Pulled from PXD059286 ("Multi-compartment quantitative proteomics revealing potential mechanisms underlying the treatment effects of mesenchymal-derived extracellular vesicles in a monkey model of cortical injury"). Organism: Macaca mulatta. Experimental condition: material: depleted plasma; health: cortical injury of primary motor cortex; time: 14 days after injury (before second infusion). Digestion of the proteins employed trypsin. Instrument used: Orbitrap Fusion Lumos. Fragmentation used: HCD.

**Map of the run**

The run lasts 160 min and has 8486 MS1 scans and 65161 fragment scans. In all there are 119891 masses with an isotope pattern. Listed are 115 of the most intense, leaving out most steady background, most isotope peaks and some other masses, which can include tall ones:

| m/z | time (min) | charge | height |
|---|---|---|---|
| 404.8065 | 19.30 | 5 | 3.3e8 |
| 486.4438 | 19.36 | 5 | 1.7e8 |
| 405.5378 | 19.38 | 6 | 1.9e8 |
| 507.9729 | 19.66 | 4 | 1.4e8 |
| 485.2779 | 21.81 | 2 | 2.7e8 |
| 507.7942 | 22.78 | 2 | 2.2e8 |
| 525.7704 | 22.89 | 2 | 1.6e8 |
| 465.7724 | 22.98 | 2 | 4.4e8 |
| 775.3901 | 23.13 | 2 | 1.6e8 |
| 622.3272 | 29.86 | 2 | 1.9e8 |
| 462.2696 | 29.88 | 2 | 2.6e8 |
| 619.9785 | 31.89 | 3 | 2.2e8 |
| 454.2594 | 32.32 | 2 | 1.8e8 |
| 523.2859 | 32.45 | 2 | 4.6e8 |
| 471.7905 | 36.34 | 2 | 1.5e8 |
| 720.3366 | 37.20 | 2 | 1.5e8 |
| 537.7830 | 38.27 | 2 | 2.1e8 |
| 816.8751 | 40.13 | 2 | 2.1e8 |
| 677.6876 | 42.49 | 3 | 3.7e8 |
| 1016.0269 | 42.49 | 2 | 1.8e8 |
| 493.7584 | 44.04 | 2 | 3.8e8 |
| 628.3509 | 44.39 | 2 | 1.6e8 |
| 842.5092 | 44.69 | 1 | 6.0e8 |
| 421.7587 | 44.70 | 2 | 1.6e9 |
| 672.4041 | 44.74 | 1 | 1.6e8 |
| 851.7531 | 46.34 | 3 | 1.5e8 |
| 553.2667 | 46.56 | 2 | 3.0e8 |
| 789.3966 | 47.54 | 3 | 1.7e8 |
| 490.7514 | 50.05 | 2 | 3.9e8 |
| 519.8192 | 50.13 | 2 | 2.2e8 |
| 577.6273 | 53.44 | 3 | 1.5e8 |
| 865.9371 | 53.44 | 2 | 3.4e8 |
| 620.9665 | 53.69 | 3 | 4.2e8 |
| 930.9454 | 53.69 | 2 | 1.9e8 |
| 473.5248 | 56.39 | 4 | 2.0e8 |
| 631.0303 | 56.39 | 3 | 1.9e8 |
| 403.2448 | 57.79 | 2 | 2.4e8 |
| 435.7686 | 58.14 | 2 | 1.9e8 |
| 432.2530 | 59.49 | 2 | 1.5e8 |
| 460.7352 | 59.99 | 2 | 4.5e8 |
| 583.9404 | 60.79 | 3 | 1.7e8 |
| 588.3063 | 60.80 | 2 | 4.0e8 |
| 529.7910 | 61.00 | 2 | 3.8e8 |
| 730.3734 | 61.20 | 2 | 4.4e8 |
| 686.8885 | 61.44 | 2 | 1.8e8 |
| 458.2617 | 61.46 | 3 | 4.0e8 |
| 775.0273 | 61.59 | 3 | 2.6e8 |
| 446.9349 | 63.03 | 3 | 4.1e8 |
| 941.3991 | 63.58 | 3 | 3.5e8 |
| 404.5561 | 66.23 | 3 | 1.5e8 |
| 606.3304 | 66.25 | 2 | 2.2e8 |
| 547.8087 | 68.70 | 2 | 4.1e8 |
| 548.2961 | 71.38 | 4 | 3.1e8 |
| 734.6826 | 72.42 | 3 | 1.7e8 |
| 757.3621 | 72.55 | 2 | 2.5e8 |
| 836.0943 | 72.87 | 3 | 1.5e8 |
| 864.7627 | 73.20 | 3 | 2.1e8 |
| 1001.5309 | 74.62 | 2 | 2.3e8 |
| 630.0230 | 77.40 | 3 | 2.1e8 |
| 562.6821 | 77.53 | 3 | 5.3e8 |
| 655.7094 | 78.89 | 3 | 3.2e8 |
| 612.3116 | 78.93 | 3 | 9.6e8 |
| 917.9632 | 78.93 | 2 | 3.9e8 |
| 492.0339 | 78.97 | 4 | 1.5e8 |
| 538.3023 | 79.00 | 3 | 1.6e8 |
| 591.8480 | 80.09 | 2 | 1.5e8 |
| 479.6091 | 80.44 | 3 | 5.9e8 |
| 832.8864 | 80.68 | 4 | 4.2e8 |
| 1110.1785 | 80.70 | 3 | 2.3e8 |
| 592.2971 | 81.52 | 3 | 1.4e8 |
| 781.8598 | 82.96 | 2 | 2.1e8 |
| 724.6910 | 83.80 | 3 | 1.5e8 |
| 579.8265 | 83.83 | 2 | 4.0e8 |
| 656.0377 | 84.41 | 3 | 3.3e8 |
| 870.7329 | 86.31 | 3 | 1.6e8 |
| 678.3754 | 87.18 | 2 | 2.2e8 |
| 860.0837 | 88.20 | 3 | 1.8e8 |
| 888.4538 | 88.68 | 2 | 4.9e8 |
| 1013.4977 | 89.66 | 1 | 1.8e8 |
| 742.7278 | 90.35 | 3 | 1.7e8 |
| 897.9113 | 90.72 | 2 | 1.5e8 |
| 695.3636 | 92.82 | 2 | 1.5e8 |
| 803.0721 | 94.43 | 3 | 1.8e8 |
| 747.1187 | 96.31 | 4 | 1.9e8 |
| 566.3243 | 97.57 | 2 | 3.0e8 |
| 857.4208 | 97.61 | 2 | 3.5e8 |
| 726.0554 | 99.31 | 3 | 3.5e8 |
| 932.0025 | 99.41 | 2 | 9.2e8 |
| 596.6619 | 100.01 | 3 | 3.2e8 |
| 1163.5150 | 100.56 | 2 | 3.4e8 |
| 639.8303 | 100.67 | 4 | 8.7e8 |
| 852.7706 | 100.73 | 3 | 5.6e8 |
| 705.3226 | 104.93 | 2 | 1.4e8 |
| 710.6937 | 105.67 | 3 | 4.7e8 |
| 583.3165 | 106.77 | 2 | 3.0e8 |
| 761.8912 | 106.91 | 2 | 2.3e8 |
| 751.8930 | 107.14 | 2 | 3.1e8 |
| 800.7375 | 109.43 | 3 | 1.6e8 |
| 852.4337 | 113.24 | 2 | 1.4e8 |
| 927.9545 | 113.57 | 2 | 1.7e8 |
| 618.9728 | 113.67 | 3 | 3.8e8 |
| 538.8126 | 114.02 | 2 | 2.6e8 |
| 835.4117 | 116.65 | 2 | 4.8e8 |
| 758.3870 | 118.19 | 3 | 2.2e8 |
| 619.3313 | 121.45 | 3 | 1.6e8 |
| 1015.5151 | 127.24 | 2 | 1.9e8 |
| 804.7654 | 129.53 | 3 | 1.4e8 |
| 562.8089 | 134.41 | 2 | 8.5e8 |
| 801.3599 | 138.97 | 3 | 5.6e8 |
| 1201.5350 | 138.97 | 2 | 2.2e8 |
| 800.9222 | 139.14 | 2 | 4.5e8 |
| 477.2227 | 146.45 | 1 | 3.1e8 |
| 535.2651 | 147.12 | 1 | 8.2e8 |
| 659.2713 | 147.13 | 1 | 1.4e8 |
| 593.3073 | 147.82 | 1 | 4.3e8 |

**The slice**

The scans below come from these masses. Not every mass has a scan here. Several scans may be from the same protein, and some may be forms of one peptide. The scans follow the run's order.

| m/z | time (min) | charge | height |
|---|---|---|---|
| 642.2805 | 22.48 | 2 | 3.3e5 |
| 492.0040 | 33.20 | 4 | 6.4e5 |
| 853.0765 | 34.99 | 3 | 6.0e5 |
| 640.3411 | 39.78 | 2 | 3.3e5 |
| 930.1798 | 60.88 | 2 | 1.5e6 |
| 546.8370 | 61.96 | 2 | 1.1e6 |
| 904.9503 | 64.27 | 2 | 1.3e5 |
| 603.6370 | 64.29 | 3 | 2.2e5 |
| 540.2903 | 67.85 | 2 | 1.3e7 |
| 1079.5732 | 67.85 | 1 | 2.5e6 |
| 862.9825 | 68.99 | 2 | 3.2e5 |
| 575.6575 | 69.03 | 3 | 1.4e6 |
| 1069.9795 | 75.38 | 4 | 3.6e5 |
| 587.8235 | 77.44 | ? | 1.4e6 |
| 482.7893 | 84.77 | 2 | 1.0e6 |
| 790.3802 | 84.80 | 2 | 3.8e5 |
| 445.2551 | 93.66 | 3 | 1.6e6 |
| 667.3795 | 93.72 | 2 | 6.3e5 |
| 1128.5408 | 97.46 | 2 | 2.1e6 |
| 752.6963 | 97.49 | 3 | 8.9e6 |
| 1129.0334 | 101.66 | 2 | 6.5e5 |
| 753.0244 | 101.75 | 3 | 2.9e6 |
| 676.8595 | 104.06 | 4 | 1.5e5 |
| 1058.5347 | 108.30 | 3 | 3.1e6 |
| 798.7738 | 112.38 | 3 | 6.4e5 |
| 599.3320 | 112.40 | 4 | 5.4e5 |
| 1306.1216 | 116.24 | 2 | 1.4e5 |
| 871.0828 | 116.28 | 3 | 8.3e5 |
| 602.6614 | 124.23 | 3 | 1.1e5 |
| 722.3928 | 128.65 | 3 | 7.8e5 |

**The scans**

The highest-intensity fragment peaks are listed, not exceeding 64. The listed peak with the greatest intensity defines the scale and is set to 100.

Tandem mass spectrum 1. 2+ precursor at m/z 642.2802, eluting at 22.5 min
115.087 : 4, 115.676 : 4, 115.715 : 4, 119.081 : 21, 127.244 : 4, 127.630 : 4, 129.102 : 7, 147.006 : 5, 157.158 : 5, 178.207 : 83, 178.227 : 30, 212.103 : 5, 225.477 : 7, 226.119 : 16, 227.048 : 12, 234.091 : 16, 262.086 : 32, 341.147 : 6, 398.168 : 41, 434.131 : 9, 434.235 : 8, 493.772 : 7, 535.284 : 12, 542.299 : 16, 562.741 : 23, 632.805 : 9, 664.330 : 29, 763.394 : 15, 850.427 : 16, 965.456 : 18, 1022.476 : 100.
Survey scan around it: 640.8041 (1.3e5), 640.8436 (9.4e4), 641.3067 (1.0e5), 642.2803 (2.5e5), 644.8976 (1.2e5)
Leading candidate: TC(+57.02)GDSVETASTR, probability 99%
Matched peaks: {"434.235": "y4", "535.284": "y5", "664.330": "y6", "763.394": "y7", "850.427": "y8", "965.456": "y9", "1022.476": "y10", "262.086": "b2", "434.131": "b4", "234.091": "a2"}

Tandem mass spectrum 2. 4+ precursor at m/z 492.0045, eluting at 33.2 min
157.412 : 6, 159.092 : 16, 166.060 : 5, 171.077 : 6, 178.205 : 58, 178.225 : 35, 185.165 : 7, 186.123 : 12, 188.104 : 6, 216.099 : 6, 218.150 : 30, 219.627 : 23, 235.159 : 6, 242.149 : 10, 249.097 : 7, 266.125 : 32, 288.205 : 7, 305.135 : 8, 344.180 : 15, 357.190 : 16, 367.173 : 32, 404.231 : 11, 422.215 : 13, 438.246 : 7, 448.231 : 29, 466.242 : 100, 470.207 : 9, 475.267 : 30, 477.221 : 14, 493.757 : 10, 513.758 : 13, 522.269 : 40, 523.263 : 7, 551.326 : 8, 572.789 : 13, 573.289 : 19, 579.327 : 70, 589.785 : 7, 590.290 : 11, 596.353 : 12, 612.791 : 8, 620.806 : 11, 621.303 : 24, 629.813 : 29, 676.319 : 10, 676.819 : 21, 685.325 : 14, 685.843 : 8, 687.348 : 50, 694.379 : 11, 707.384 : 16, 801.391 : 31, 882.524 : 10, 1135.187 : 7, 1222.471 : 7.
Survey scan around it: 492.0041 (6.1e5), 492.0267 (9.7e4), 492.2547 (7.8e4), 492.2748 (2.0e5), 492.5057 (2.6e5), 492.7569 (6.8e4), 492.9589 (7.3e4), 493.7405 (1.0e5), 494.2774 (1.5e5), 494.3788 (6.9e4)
Leading candidate: HQTVLQNTGGKNPDAWAK, probability 75%
Matched peaks: {"218.150": "y2", "404.231": "y3", "475.267": "y4", "590.290": "y5", "687.348": "y6", "344.180": "y6 2+", "801.391": "y7", "493.757": "y9 2+", "522.269": "y10 2+", "572.789": "y11 2+", "629.813": "y12 2+", "266.125": "b2", "367.173": "b3", "466.242": "b4", "579.327": "b5", "707.384": "b6", "513.758": "y10-NH3 2+", "620.806": "y12-H2O 2+", "621.303": "y12-NH3 2+", "685.325": "y13-NH3 2+", "249.097": "b2-NH3", "448.231": "b4-H2O", "438.246": "a4", "186.123": "internal GK", "188.104": "internal NT-CO", "216.099": "internal NT", "242.149": "internal LQ", "357.190": "internal GGKN", "470.207": "internal PDAW", "159.092": "imm W", "573.289": "y11 2+ isotope"}

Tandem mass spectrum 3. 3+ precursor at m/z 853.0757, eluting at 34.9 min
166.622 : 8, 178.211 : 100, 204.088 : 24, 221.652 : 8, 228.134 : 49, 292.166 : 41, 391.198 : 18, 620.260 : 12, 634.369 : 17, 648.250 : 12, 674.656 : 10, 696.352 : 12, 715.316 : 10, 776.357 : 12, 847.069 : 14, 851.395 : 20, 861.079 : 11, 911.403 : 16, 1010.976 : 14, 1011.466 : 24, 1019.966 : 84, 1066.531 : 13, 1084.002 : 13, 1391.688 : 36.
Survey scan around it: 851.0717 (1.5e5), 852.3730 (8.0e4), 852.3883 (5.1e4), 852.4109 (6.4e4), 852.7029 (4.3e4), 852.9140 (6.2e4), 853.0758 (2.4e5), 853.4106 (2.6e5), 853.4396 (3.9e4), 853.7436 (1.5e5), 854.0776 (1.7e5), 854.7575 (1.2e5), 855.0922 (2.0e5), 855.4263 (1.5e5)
Leading candidate: LNYKPEEEYPDLSKHNNHMAK, probability 90%
Matched peaks: {"851.395": "y7", "1066.531": "y9", "1391.688": "y12", "696.352": "y12 2+", "1019.966": "y17 2+", "228.134": "b2", "391.198": "b3", "1010.976": "y17-H2O 2+", "1011.466": "y17-NH3 2+", "847.069": "precursor-H2O 3+", "292.166": "internal YK", "648.250": "internal PEEEY"}

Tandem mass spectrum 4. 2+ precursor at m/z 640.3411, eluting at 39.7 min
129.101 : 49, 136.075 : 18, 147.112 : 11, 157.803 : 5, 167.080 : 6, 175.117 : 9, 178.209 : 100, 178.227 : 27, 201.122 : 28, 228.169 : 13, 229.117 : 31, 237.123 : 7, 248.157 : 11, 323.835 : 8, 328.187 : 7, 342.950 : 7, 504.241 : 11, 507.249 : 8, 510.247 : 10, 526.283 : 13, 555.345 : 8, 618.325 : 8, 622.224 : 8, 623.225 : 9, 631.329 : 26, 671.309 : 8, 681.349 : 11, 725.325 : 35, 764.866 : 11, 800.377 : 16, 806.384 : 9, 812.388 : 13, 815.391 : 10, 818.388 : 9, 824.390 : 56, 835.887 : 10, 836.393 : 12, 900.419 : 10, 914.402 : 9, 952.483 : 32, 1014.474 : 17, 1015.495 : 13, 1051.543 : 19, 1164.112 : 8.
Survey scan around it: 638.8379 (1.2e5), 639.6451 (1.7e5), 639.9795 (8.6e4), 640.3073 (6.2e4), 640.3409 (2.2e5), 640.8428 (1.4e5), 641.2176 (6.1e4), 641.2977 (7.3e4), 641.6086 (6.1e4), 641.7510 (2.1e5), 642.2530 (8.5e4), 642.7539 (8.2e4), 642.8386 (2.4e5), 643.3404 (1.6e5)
Leading candidate: EVVKVSMMQTK, probability 99%
Matched peaks: {"147.112": "y1", "248.157": "y2", "507.249": "y4", "725.325": "y6", "824.390": "y7", "952.483": "y8", "1051.543": "y9", "526.283": "y9 2+", "229.117": "b2", "328.187": "b3", "555.345": "b5", "129.101": "y1-H2O", "806.384": "y7-H2O", "1015.495": "b9-NH3", "201.122": "a2", "631.329": "precursor-H2O 2+"}

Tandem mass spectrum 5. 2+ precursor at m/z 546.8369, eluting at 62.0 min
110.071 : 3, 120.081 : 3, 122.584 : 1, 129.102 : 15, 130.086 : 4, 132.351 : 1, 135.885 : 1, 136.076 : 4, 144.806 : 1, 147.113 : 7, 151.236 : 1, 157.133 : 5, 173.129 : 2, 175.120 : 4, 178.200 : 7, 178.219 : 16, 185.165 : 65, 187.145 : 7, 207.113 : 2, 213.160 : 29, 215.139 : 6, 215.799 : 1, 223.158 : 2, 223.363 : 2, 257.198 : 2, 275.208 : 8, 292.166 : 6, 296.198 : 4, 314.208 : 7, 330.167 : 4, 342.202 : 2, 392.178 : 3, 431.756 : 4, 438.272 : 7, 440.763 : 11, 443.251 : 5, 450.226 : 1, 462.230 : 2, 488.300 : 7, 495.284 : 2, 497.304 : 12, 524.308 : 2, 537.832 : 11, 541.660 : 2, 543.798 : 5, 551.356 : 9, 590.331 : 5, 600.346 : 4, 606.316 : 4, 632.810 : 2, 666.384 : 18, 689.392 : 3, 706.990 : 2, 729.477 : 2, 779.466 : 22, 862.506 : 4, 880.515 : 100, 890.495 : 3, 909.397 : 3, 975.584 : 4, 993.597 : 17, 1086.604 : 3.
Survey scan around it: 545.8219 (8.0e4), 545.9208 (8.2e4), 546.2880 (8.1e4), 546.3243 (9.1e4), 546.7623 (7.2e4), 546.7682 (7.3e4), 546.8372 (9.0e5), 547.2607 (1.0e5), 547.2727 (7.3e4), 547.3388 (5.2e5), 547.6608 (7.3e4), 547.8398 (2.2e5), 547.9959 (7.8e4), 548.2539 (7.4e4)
Leading candidate: VLTLDLYKK, probability 99%
Matched peaks: {"147.113": "y1", "275.208": "y2", "438.272": "y3", "551.356": "y4", "666.384": "y5", "779.466": "y6", "880.515": "y7", "440.763": "y7 2+", "993.597": "y8", "497.304": "y8 2+", "213.160": "b2", "314.208": "b3", "129.102": "y1-H2O", "130.086": "y1-NH3", "257.198": "y2-H2O", "862.506": "y7-H2O", "431.756": "y7-H2O 2+", "975.584": "y8-H2O", "488.300": "y8-H2O 2+", "296.198": "b3-H2O", "524.308": "b5-H2O", "185.165": "a2", "537.832": "precursor-H2O 2+", "187.145": "internal LT-CO", "215.139": "internal LT", "292.166": "internal YK", "330.167": "internal TLD", "342.202": "internal LDL", "443.251": "internal LTLD", "136.076": "imm Y"}

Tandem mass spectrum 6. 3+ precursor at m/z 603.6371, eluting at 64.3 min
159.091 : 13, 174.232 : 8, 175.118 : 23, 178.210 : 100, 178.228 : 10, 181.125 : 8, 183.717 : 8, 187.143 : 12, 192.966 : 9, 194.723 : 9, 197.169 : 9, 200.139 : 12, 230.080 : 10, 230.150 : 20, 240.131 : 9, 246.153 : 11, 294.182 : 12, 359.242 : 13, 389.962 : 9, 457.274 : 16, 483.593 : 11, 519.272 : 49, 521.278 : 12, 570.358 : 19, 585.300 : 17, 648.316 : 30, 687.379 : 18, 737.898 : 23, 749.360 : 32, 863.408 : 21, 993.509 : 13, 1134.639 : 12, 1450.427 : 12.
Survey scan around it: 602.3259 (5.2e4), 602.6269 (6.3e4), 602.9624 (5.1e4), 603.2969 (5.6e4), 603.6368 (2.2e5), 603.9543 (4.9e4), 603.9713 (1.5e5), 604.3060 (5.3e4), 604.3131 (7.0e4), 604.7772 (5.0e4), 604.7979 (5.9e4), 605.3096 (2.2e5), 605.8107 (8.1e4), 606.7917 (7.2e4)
Leading candidate: TKNLLFNDNTEC(+57.02)LAR, probability 99%
Matched peaks: {"175.118": "y1", "246.153": "y2", "359.242": "y3", "519.272": "y4", "648.316": "y5", "749.360": "y6", "863.408": "y7", "230.150": "b2", "457.274": "b4", "570.358": "b5"}

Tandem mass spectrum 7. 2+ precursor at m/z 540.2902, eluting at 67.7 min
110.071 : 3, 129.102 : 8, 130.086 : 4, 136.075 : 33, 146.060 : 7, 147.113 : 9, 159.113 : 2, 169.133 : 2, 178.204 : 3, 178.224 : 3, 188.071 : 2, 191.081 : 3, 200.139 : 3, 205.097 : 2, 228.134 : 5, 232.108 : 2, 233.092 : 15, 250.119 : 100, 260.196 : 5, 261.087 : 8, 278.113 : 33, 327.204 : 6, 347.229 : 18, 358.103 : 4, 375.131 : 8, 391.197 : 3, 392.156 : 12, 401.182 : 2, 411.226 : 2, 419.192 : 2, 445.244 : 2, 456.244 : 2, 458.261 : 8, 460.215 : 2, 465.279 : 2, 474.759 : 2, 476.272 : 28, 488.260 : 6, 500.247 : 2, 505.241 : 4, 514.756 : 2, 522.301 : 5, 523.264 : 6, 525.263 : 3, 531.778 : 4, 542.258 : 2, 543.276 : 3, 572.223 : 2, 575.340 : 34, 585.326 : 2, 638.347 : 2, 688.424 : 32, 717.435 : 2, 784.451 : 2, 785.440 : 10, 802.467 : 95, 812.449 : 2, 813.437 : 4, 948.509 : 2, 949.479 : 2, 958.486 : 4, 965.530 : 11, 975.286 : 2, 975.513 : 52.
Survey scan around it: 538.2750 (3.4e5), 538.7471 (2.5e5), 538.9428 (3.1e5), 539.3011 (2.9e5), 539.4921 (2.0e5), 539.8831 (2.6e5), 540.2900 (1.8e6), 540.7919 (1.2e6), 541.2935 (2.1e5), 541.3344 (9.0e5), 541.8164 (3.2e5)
Leading candidate: NYNLVESLK, probability 99%
Matched peaks: {"147.113": "y1", "260.196": "y2", "347.229": "y3", "476.272": "y4", "575.340": "y5", "688.424": "y6", "802.467": "y7", "965.530": "y8", "278.113": "b2", "392.156": "b3", "505.241": "b4", "129.102": "y1-H2O", "130.086": "y1-NH3", "458.261": "y4-H2O", "784.451": "y7-H2O", "785.440": "y7-NH3", "948.509": "y8-NH3", "474.759": "y8-NH3 2+", "261.087": "b2-NH3", "375.131": "b3-NH3", "250.119": "a2", "531.778": "precursor-NH3 2+", "200.139": "internal NL-CO", "228.134": "internal NL", "327.204": "internal NLV", "391.197": "internal YNL", "456.244": "internal NLVE", "136.075": "imm Y"}

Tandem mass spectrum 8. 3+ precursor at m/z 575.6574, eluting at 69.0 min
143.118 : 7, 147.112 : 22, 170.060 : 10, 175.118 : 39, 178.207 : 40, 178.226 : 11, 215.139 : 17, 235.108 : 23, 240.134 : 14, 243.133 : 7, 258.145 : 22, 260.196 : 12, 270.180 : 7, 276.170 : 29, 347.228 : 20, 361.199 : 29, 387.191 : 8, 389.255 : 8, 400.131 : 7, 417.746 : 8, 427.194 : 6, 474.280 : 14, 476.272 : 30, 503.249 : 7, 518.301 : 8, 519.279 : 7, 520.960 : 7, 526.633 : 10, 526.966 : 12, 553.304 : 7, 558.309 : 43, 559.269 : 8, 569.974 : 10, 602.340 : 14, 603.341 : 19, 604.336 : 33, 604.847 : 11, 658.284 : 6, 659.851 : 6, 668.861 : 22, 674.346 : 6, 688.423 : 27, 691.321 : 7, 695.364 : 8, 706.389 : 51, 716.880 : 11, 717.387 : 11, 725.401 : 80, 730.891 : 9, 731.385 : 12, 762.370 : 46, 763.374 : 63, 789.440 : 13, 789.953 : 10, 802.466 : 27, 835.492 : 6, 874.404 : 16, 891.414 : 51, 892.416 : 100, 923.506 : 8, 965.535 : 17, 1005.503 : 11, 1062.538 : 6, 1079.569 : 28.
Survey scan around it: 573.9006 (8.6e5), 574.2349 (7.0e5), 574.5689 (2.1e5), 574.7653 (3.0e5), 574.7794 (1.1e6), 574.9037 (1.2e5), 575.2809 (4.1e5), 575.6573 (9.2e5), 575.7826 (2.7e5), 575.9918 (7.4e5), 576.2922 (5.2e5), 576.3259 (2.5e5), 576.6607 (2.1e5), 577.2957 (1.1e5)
Relative to scan 7, this peptide measures about 645.38 Da heavier. The peaks in common include scan 7's y1, y2, y3, y4, y6, y7 and y8. Moved by the same mass: scan 7's b2 to 923.506 (b7 here).
Leading candidate: FKLEKNYNLVESLK, probability 99%
Matched peaks: {"147.112": "y1", "260.196": "y2", "347.228": "y3", "476.272": "y4", "688.423": "y6", "802.466": "y7", "965.535": "y8", "1079.569": "y9", "604.336": "y10 2+", "668.861": "y11 2+", "725.401": "y12 2+", "789.440": "y13 2+", "526.633": "y13 3+", "276.170": "b2", "389.255": "b3", "518.301": "b4", "923.506": "b7", "519.279": "b8 2+", "558.309": "y5-NH3", "1062.538": "y9-NH3", "659.851": "y11-H2O 2+", "716.880": "y12-NH3 2+", "526.966": "y13 3+ isotope", "717.387": "y12-NH3 2+ isotope"}

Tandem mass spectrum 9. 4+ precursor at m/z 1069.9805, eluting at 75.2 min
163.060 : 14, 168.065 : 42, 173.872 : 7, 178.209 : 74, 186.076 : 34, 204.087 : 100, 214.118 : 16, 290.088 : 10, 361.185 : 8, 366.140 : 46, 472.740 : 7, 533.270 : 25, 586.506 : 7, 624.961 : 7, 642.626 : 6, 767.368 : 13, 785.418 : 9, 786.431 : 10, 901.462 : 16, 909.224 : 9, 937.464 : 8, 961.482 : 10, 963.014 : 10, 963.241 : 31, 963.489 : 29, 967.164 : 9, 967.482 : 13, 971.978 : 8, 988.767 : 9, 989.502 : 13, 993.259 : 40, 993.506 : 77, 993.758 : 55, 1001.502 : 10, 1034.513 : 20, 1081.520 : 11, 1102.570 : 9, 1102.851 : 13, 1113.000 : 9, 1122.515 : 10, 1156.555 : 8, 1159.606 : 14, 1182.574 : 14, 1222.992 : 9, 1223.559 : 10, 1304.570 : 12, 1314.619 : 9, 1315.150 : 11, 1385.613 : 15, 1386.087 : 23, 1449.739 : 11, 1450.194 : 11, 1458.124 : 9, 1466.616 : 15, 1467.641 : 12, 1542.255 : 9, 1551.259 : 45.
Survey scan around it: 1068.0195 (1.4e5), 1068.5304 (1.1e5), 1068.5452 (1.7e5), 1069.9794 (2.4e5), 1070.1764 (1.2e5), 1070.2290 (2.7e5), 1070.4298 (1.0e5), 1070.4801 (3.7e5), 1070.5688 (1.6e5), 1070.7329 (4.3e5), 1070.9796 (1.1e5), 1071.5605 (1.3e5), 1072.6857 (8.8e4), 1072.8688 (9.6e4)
Leading candidate: VNFLASNIHYPSKN(+1378.48)MTGSGIYAPSSSR, probability 90%
Matched peaks: {"533.270": "y5", "767.368": "y7", "937.464": "y9", "1081.520": "y11", "1182.574": "y12", "214.118": "b2", "361.185": "b3", "1159.606": "b10", "168.065": "ox HexNAc-2H2O", "186.076": "ox HexNAc-H2O", "204.087": "ox HexNAc", "366.140": "ox HexHexNAc", "1034.513": "Y1 3+", "1449.739": "Y0 2+", "1551.259": "Y1 2+"}

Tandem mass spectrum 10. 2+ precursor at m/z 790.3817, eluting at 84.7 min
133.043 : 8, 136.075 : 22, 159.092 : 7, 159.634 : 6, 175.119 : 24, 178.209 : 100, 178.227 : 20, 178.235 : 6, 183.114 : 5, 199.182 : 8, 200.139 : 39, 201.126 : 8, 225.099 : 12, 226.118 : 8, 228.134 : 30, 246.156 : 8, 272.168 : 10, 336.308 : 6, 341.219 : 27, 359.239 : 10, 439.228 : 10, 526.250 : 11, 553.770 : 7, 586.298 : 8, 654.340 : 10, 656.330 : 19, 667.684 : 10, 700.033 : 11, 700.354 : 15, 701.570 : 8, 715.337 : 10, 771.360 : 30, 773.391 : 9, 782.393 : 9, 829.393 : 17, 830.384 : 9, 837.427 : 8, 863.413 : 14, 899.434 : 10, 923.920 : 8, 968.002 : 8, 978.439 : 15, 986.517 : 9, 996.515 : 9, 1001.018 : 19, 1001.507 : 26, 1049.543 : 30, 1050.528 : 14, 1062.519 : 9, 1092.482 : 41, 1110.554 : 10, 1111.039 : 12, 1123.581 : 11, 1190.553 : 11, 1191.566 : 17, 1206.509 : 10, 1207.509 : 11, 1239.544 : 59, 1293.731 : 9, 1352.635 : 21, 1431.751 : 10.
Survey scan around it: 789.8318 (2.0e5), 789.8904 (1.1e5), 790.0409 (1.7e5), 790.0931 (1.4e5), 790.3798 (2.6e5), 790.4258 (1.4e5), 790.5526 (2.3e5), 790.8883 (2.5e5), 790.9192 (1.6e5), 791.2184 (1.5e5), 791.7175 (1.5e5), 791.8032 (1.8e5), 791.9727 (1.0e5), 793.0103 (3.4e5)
Compared with scan 6, this peptide measures about 229.14 Da lighter. The peaks in common include scan 6's y1, y2, y3 and y7. Moved by the same mass: scan 6's b4 to 228.134 (b2 here), b5 to 341.219 (b3 here).
Leading candidate: NLLFNDNTEC(+57.02)LAR, probability 99%
Matched peaks: {"175.119": "y1", "246.156": "y2", "359.239": "y3", "863.413": "y7", "978.439": "y8", "1092.482": "y9", "1239.544": "y10", "1352.635": "y11", "228.134": "b2", "341.219": "b3", "200.139": "a2", "133.043": "imm C(cam)"}

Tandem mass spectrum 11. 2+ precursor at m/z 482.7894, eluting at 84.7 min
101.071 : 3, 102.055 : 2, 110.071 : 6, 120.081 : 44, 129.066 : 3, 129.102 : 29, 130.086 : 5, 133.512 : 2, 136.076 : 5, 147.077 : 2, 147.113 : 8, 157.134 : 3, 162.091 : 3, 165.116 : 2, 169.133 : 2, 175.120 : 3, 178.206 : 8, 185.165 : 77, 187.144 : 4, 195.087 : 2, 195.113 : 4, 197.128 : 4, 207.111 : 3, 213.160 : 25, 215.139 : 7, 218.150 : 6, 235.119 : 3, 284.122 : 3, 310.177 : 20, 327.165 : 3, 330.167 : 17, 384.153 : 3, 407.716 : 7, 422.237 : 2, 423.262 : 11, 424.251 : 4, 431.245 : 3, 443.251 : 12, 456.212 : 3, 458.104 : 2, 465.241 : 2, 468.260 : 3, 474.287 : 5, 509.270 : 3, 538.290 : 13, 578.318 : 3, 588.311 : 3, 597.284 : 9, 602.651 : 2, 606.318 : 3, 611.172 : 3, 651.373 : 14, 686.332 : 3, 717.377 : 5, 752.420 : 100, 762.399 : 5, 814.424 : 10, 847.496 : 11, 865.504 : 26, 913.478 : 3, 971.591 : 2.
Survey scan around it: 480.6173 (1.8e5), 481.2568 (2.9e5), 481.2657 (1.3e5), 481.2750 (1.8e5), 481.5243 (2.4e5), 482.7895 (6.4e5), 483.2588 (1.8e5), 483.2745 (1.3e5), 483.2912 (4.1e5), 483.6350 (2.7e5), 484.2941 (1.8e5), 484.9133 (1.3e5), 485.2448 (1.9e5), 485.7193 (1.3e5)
Against scan 5, this peptide measures about 128.10 Da lighter. Shared peaks include that scan's b2 and y1. Shifted by that mass: scan 5's y3 to 310.177 (y2 here), y4 to 423.262 (y3 here), y5 to 538.290 (y4 here), y6 to 651.373 (y5 here), y7 to 752.420 (y6 here).
Leading candidate: VLTLDLYK, probability 99%
Matched peaks: {"147.113": "y1", "310.177": "y2", "423.262": "y3", "538.290": "y4", "651.373": "y5", "752.420": "y6", "865.504": "y7", "213.160": "b2", "129.102": "y1-H2O", "130.086": "y1-NH3", "847.496": "y7-H2O", "424.251": "y7-H2O 2+", "185.165": "a2", "187.144": "internal LT-CO", "197.128": "internal LT-H2O", "215.139": "internal LT", "330.167": "internal TLD", "443.251": "internal LTLD", "136.076": "imm Y"}

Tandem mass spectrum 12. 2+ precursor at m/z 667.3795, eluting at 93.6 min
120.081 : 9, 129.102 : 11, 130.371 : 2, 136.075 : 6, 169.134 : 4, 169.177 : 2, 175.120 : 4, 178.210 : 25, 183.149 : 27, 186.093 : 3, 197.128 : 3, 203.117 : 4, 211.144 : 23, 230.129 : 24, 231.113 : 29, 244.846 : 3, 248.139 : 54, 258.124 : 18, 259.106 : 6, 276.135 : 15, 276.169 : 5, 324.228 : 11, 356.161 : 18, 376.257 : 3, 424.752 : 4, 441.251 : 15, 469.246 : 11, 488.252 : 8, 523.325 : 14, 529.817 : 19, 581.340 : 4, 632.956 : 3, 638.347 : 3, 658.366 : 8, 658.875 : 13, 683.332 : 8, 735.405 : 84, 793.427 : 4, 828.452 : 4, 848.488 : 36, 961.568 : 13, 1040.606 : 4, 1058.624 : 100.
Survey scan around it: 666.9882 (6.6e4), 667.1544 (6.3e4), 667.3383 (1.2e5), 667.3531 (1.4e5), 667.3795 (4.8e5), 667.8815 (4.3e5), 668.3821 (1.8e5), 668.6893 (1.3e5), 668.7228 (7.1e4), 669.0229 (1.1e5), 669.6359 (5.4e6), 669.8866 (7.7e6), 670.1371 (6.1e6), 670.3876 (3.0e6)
Leading candidate: QFPILPDFKTK, probability 99%
Matched peaks: {"376.257": "y3", "523.325": "y4", "638.347": "y5", "735.405": "y6", "848.488": "y7", "424.752": "y7 2+", "961.568": "y8", "1058.624": "y9", "529.817": "y9 2+", "276.135": "b2", "129.102": "y1-H2O", "1040.606": "y9-H2O", "258.124": "b2-H2O", "259.106": "b2-NH3", "356.161": "b3-NH3", "469.246": "b4-NH3", "581.340": "b5-H2O", "793.427": "b7-H2O", "248.139": "a2", "658.875": "precursor-NH3 2+", "183.149": "internal PI-CO", "211.144": "internal PI", "276.169": "internal FK", "324.228": "internal PIL", "488.252": "internal PDFK", "120.081": "imm F"}

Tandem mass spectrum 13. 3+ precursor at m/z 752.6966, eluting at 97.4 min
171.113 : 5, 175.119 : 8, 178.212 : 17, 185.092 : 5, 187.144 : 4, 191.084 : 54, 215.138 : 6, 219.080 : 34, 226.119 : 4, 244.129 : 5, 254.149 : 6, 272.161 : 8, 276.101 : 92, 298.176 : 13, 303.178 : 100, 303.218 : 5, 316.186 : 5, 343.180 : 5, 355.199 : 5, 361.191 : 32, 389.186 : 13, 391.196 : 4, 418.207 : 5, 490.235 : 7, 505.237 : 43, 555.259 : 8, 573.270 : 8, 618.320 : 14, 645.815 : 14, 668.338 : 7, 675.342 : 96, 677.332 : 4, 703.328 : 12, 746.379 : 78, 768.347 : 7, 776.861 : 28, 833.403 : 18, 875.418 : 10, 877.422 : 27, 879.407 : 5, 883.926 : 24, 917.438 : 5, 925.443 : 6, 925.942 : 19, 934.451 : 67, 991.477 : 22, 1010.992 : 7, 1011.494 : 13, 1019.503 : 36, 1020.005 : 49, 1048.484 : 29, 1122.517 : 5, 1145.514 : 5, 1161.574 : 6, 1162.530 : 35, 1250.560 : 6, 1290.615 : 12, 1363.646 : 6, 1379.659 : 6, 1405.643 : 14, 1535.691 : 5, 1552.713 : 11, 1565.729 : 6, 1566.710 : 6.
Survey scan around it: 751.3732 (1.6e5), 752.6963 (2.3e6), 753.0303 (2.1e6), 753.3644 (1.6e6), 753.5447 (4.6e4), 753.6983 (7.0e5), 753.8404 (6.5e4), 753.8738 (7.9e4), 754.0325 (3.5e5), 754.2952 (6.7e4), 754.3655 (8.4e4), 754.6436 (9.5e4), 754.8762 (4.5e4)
Leading candidate: SMGITTLFDKNGNMAGISDQR, probability 99%
Matched peaks: {"175.119": "y1", "303.178": "y2", "418.207": "y3", "505.237": "y4", "618.320": "y5", "675.342": "y6", "746.379": "y7", "877.422": "y8", "1048.484": "y10", "1162.530": "y11", "1290.615": "y12", "645.815": "y12 2+", "1405.643": "y13", "703.328": "y13 2+", "1552.713": "y14", "776.861": "y14 2+", "833.403": "y15 2+", "883.926": "y16 2+", "934.451": "y17 2+", "1019.503": "y19 2+", "219.080": "b2", "276.101": "b3", "389.186": "b4", "490.235": "b5", "1379.659": "b13", "1535.691": "y14-NH3", "768.347": "y14-NH3 2+", "875.418": "y16-NH3 2+", "925.443": "y17-H2O 2+", "925.942": "y17-NH3 2+", "1010.992": "y19-NH3 2+", "573.270": "b6-H2O", "191.084": "a2", "361.191": "a4", "171.113": "internal GI", "187.144": "internal IT-CO", "215.138": "internal IT", "244.129": "internal DK", "254.149": "internal GIT-H2O", "272.161": "internal GIT", "298.176": "internal ITT-H2O", "316.186": "internal ITT", "391.196": "internal FDK", "1011.494": "y19-NH3 2+ isotope", "1020.005": "y19 2+ isotope"}

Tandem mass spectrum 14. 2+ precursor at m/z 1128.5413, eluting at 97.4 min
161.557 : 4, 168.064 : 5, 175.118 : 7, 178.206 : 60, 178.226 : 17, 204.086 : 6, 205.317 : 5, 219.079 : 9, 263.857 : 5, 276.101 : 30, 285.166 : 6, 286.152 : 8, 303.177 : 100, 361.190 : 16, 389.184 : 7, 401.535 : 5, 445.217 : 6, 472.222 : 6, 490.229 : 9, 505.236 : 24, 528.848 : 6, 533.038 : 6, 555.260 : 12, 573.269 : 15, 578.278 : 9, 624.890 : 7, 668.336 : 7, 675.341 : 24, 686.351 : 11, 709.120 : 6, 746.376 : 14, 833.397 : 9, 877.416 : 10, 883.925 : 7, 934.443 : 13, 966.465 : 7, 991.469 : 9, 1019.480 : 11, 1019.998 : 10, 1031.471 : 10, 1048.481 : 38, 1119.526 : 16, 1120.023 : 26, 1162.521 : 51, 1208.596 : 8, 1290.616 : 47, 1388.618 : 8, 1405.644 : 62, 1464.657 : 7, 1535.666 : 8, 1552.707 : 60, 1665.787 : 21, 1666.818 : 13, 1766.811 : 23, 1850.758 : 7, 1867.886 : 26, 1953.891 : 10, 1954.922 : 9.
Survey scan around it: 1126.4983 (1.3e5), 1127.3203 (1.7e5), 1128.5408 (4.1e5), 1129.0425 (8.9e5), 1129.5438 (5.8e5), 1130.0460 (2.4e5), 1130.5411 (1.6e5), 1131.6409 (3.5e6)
The same neutral mass as scan 13, in a different charge state and at about the same time. The peaks in common include scan 13's y10, y11, y12, y13, y14, y15 2+, y16 2+ and y17 2+.
Leading candidate: SMGITTLFDKNGNMAGISDQR, probability 99%
Matched peaks: {"175.118": "y1", "303.177": "y2", "505.236": "y4", "675.341": "y6", "746.376": "y7", "877.416": "y8", "991.469": "y9", "1048.481": "y10", "1162.521": "y11", "1290.616": "y12", "1405.644": "y13", "1552.707": "y14", "1665.787": "y15", "833.397": "y15 2+", "883.925": "y16 2+", "1867.886": "y17", "934.443": "y17 2+", "219.079": "b2", "276.101": "b3", "389.184": "b4", "490.229": "b5", "966.465": "b9", "1208.596": "b11", "1953.891": "b19", "285.166": "y2-H2O", "286.152": "y2-NH3", "1388.618": "y13-NH3", "472.222": "b5-H2O", "573.269": "b6-H2O", "686.351": "b7-H2O", "361.190": "a4", "1119.526": "precursor-H2O 2+", "1120.023": "precursor-NH3 2+"}

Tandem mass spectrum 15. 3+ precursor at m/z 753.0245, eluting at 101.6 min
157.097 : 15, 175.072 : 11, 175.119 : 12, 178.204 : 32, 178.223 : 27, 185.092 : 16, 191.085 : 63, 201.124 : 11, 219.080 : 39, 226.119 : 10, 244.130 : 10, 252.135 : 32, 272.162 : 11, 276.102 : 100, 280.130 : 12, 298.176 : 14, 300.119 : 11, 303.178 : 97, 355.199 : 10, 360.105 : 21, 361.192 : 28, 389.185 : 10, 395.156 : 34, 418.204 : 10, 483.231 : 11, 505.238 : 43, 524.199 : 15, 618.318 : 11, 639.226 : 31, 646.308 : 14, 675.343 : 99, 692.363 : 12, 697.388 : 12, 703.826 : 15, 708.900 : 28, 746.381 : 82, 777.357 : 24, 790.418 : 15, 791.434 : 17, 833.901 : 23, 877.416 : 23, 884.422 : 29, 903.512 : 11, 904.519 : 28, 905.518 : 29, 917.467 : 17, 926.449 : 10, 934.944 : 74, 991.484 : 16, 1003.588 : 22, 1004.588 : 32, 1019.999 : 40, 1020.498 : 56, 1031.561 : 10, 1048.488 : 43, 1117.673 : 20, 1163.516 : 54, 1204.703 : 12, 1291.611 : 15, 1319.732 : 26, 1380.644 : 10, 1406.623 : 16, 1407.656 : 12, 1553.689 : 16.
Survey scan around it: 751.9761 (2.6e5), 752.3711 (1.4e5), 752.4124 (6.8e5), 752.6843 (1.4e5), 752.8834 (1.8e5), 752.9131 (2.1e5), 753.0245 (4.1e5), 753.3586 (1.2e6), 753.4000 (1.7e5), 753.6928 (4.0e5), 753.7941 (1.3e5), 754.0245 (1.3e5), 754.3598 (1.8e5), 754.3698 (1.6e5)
Against scan 14, this peptide measures about 0.98 Da heavier. Shared peaks include that scan's b4, y1, y2, y4, y6, y7, y8 and y10. Shifted by that mass, divided by the ion's charge: scan 14's y11 to 1163.516, y12 to 1291.611, y13 to 1406.623, y14 to 1553.689, y15 2+ to 833.901.
Leading candidate: SMGITTLFDKN(+0.98)GNMAGISDQR, probability 99%
Matched peaks: {"175.119": "y1", "303.178": "y2", "418.204": "y3", "505.238": "y4", "618.318": "y5", "675.343": "y6", "746.381": "y7", "877.416": "y8", "1048.488": "y10", "1163.516": "y11", "1291.611": "y12", "646.308": "y12 2+", "1406.623": "y13", "703.826": "y13 2+", "1553.689": "y14", "777.357": "y14 2+", "833.901": "y15 2+", "884.422": "y16 2+", "934.944": "y17 2+", "991.484": "y18 2+", "1019.999": "y19 2+", "219.080": "b2", "276.102": "b3", "389.185": "b4", "1380.644": "b13", "191.085": "a2", "361.192": "a4", "201.124": "internal IS", "244.130": "internal DK", "272.162": "internal GIT", "1020.498": "y19 2+ isotope"}

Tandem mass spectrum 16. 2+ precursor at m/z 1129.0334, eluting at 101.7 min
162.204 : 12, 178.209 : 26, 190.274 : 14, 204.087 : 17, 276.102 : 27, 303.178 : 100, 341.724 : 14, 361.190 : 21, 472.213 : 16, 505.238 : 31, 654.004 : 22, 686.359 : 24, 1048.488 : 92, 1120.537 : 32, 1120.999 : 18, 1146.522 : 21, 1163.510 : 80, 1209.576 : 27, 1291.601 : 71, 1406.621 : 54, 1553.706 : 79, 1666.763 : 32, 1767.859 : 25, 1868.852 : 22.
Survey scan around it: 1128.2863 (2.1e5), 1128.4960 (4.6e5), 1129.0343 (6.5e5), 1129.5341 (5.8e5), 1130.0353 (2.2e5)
The same neutral mass as scan 15, at another charge and at about the same time. Recurring here: scan 15's b3, y2, y4, y10, y11, y12, y13 and y14.
Leading candidate: SMGITTLFDKN(+0.98)GNMAGISDQR, probability 99%
Matched peaks: {"303.178": "y2", "505.238": "y4", "1048.488": "y10", "1163.510": "y11", "1291.601": "y12", "1406.621": "y13", "1553.706": "y14", "1666.763": "y15", "1767.859": "y16", "1868.852": "y17", "276.102": "b3", "1209.576": "b11", "686.359": "b7-H2O", "1120.537": "precursor-NH3 2+"}

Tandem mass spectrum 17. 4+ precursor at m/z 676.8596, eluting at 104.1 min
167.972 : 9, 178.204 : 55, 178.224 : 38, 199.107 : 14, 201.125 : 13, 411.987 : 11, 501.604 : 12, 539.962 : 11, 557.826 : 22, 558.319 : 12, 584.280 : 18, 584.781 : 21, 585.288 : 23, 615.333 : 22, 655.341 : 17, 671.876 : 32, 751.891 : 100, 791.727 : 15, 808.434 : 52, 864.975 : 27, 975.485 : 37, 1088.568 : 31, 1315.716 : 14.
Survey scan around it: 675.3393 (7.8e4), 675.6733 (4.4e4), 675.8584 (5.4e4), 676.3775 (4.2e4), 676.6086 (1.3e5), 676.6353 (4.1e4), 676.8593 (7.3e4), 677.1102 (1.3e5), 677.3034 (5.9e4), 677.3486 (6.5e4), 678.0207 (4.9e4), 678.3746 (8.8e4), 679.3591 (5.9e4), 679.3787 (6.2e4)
Leading candidate: DLKLNDFELLC(+57.02)LDGTRKPVTEAR picked at isotope +1, probability 90%
Matched peaks: {"557.826": "y10 2+", "615.333": "y11 2+", "671.876": "y12 2+", "751.891": "y13 2+", "808.434": "y14 2+", "864.975": "y15 2+", "975.485": "b8", "1088.568": "b9", "655.341": "y6-NH3", "201.125": "a2"}

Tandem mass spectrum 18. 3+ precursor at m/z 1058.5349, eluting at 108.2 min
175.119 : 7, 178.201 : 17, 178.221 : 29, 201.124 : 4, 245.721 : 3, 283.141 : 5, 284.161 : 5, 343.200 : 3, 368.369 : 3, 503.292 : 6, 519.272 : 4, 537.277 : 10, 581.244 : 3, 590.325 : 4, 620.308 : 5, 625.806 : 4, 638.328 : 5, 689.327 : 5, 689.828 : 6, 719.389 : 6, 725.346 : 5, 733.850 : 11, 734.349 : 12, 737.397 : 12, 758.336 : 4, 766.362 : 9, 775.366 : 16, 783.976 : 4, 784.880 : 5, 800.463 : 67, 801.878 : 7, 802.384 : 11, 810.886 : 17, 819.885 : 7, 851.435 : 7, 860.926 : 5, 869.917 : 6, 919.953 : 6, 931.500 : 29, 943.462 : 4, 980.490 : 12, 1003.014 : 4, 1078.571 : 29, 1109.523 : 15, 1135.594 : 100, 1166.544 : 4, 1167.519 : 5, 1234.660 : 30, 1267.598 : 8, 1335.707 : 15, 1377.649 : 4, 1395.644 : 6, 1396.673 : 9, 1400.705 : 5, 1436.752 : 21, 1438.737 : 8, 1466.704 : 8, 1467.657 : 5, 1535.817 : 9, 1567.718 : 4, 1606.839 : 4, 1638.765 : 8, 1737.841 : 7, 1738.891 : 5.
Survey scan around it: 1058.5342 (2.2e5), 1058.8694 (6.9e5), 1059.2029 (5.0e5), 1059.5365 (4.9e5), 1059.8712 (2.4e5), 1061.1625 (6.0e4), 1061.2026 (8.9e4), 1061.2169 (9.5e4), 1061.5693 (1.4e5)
Leading candidate: HQGTITVNEEGTQATAVTTVGFMPLSTQVR, probability 99%
Matched peaks: {"175.119": "y1", "503.292": "y4", "590.325": "y5", "800.463": "y7", "931.500": "y8", "1078.571": "y9", "1135.594": "y10", "1234.660": "y11", "1335.707": "y12", "1436.752": "y13", "1535.817": "y14", "1606.839": "y15", "537.277": "b5", "638.328": "b6", "737.397": "b7", "851.435": "b8", "980.490": "b9", "1109.523": "b10", "1166.544": "b11", "1267.598": "b12", "1395.644": "b13", "1466.704": "b14", "733.850": "b14 2+", "1567.718": "b15", "1638.765": "b16", "819.885": "b16 2+", "1737.841": "b17", "919.953": "b18 2+", "343.200": "y6-H2O 2+", "519.272": "b5-H2O", "620.308": "b6-H2O", "719.389": "b7-H2O", "1377.649": "b13-H2O", "689.327": "b13-H2O 2+", "725.346": "b14-NH3 2+", "775.366": "b15-H2O 2+", "810.886": "b16-H2O 2+", "201.124": "internal TV", "689.828": "b13-H2O 2+ isotope", "734.349": "b14 2+ isotope"}

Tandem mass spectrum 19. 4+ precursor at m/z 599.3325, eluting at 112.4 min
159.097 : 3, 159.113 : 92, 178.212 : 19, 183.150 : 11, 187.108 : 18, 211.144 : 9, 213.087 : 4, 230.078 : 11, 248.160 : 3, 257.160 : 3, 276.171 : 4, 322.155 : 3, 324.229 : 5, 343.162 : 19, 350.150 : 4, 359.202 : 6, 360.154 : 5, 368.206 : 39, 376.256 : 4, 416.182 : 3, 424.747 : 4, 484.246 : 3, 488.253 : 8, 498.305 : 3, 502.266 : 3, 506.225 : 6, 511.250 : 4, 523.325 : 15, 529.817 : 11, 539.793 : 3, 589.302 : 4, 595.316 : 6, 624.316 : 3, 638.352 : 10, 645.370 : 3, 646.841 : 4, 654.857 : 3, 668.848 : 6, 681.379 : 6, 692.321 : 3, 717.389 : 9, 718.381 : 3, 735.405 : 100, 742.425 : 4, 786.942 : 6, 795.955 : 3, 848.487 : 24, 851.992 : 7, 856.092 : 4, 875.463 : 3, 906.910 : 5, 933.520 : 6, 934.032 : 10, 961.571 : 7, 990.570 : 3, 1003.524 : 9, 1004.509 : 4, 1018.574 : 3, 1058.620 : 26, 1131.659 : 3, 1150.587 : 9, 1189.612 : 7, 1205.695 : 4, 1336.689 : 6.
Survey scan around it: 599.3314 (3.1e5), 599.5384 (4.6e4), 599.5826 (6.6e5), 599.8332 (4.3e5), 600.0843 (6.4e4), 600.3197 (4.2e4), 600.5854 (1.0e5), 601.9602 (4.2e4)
Relative to scan 12, this peptide measures about 1060.56 Da heavier. Recurring here: scan 12's y4, y5, y6, y7, y7 2+, y8, y9 and y9 2+. Shifted by that mass: scan 12's b2 to 1336.689 (b11 here).
Leading candidate: SVNDLYIQKQFPILPDFKTK, probability 99%
Matched peaks: {"248.160": "y2", "376.256": "y3", "523.325": "y4", "638.352": "y5", "735.405": "y6", "368.206": "y6 2+", "848.487": "y7", "424.747": "y7 2+", "961.571": "y8", "1058.620": "y9", "529.817": "y9 2+", "1205.695": "y10", "851.992": "y14 2+", "933.520": "y15 2+", "187.108": "b2", "416.182": "b4", "692.321": "b6", "1189.612": "b10", "595.316": "b10 2+", "1336.689": "b11", "668.848": "b11 2+", "717.389": "y6-H2O", "718.381": "y6-NH3", "359.202": "y6-H2O 2+", "786.942": "y13-NH3 2+", "511.250": "b5-H2O", "159.113": "a2", "183.150": "internal PI-CO", "211.144": "internal PI", "213.087": "internal PD", "230.078": "internal ND", "257.160": "internal QK", "276.171": "internal FK", "324.229": "internal PIL", "343.162": "internal NDL", "360.154": "internal PDF", "488.253": "internal PDFK", "498.305": "internal IQKQ", "506.225": "internal NDLY"}

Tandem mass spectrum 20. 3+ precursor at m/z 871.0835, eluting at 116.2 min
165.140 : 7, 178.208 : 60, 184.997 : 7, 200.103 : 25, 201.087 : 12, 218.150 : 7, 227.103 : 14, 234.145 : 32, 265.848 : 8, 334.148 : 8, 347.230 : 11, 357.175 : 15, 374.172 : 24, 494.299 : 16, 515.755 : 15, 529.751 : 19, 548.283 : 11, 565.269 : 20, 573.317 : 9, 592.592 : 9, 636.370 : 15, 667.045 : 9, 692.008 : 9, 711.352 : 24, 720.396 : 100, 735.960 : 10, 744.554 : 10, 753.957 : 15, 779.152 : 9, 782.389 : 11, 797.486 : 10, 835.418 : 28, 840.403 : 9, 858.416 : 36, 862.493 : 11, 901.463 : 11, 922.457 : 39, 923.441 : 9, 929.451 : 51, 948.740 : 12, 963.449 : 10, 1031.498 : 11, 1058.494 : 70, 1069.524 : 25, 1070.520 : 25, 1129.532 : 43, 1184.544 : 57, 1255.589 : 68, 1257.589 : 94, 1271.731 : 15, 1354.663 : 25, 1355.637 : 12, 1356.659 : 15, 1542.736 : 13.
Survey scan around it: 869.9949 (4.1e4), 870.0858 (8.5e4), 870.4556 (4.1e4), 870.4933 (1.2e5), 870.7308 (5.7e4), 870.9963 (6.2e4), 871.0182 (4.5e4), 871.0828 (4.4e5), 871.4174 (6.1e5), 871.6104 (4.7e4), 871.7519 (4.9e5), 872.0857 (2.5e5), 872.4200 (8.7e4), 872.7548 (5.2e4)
Leading candidate: VREYYFAEAQVADFSDPEFISK, probability 99%
Matched peaks: {"234.145": "y2", "347.230": "y3", "494.299": "y4", "720.396": "y6", "835.418": "y7", "922.457": "y8", "1069.524": "y9", "1184.544": "y10", "1255.589": "y11", "1354.663": "y12", "548.283": "b4", "711.352": "b5", "858.416": "b6", "929.451": "b7", "1058.494": "b8", "529.751": "b8 2+", "1129.532": "b9", "565.269": "b9 2+", "1257.589": "b10", "1356.659": "b11", "1542.736": "b13", "840.403": "b6-H2O", "901.463": "a7", "200.103": "internal AQ", "201.087": "internal AE", "227.103": "internal PE", "374.172": "internal PEF", "1070.520": "y9 isotope"}

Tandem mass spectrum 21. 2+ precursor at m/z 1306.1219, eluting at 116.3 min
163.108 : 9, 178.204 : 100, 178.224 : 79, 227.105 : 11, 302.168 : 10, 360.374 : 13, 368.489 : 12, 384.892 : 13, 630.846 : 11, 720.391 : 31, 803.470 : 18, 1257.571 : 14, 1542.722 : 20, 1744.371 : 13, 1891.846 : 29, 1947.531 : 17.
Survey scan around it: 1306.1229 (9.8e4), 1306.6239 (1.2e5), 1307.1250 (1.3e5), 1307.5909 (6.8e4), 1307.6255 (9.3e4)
Same neutral mass as scan 20, in a different charge state and at about the same time. The peaks in common include that scan's b10, b13 and y6.
Leading candidate: VREYYFAEAQVADFSDPEFISK, probability 60%
Matched peaks: {"720.391": "y6", "1257.571": "b10", "1542.722": "b13", "1891.846": "b16"}

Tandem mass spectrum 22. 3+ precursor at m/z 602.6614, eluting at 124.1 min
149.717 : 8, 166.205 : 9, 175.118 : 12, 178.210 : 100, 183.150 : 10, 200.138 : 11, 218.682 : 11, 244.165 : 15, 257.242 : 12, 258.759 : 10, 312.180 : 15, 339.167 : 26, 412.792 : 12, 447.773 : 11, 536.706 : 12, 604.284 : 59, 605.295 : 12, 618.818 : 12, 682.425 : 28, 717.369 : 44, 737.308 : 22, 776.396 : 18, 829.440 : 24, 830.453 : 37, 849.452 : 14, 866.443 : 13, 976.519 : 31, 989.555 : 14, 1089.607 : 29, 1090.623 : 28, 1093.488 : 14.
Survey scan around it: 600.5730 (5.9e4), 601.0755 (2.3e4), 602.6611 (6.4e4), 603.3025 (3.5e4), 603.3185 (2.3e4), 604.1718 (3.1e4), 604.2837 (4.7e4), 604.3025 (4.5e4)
Leading candidate: TVDRPFLFLIYEHR, probability 90%
Matched peaks: {"175.118": "y1", "312.180": "y2", "604.284": "y4", "717.369": "y5", "830.453": "y6", "1090.623": "y8", "976.519": "b8", "1089.607": "b9"}

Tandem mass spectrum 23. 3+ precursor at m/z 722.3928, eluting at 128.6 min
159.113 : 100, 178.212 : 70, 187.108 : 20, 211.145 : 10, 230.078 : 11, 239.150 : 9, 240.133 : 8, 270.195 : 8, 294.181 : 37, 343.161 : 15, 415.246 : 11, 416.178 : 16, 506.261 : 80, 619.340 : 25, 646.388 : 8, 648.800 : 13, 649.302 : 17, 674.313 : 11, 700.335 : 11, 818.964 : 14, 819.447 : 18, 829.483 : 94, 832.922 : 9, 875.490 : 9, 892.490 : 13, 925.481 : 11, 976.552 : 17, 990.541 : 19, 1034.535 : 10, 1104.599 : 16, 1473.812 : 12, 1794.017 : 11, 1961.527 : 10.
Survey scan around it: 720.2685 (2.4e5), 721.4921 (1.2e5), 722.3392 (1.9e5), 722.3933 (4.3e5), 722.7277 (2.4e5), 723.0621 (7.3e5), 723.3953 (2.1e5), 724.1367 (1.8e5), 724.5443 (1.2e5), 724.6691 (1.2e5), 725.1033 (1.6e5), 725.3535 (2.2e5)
Against scan 19, this peptide measures about 229.14 Da lighter. Recurring here: that scan's b2 and b4. Moved by the same mass, divided by the ion's charge: scan 19's y4 to 294.181 (y2 here), y6 to 506.261 (y4 here), y7 to 619.340 (y5 here), y9 to 829.483 (y7 here), y9 2+ to 415.246 (y7 2+ here).
Leading candidate: SVNDLYIQKQFPILPDFK, probability 99%
Matched peaks: {"294.181": "y2", "506.261": "y4", "619.340": "y5", "829.483": "y7", "415.246": "y7 2+", "976.552": "y8", "1104.599": "y9", "818.964": "y13 2+", "875.490": "y14 2+", "187.108": "b2", "416.178": "b4", "674.313": "b6-H2O", "159.113": "a2", "211.145": "internal PI", "230.078": "internal ND", "343.161": "internal NDL"}

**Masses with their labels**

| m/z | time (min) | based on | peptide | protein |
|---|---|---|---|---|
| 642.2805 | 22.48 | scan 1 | TC(+57.02)GDSVETASTR | Pantetheinase (G7MQC4) |
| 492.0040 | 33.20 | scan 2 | HQTVLQNTGGKNPDAWAK (uncertain) | - |
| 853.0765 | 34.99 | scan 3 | LNYKPEEEYPDLSKHNNHMAK | CKM |
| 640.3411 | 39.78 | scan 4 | EVVKVSMMQTK | SERPIND1 |
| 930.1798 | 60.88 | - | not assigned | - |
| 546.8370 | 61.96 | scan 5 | VLTLDLYKK | CKM |
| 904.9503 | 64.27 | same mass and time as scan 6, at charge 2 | TKNLLFNDNTEC(+57.02)LAR | LTF |
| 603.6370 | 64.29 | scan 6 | TKNLLFNDNTEC(+57.02)LAR | LTF |
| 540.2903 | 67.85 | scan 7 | NYNLVESLK | SERPIND1 |
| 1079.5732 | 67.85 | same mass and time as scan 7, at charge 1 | NYNLVESLK | SERPIND1 |
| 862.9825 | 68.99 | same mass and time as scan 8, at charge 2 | FKLEKNYNLVESLK | SERPIND1 |
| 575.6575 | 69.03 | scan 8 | FKLEKNYNLVESLK | SERPIND1 |
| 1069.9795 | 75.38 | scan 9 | VNFLASNIHYPSKN(+1378.48)MTGSGIYAPSSSR | Pantetheinase (G7MQC4) |
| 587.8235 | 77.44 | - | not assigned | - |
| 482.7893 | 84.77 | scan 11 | VLTLDLYK | CKM |
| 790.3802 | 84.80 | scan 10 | NLLFNDNTEC(+57.02)LAR | LTF |
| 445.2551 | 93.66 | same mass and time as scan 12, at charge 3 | QFPILPDFKTK | SERPIND1 |
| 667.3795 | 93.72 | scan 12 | QFPILPDFKTK | SERPIND1 |
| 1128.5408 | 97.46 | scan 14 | SMGITTLFDKNGNMAGISDQR | SERPIND1 |
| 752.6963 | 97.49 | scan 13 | SMGITTLFDKNGNMAGISDQR | SERPIND1 |
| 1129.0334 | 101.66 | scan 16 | SMGITTLFDKN(+0.98)GNMAGISDQR | SERPIND1 |
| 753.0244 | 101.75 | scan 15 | SMGITTLFDKN(+0.98)GNMAGISDQR | SERPIND1 |
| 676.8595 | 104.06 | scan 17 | DLKLNDFELLC(+57.02)LDGTRKPVTEAR picked at isotope +1 | LTF |
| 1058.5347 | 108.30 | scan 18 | HQGTITVNEEGTQATAVTTVGFMPLSTQVR | SERPIND1 |
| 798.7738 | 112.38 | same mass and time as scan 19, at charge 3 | SVNDLYIQKQFPILPDFKTK | SERPIND1 |
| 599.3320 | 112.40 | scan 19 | SVNDLYIQKQFPILPDFKTK | SERPIND1 |
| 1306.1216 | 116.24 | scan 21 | VREYYFAEAQVADFSDPEFISK (uncertain) | SERPIND1, if the peptide is right |
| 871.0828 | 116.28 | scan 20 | VREYYFAEAQVADFSDPEFISK | SERPIND1 |
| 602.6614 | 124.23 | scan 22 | TVDRPFLFLIYEHR | SERPIND1 |
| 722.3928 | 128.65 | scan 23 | SVNDLYIQKQFPILPDFK | SERPIND1 |

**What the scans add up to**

- Scans 1 and 9: 2 peptides of Pantetheinase (EGK_15340, G7MQC4). These scans cover residues 260-286 and 410-421 of its 513 residues.
- Scans 3, 5 and 11: 3 peptides of Creatine kinase M-type (CKM, F6ZLQ5). These scans cover residues 12-41 of its 381 residues.
- Scans 4, 7, 8, 12, 13, 14, 15, 16, 18, 19, 20, 22 and 23: 10 peptides of Heparin cofactor 2 (SERPIND1, F6XIG8). These scans cover residues 220-261, 319-329, 397-431, 439-468 and 470-483 of its 499 residues. Scan 21 may belong here too.
- Scans 6, 10 and 17: 3 peptides of Lactotransferrin (LTF, F7BYZ5). These scans cover residues 621-643 and 694-708 of its 747 residues.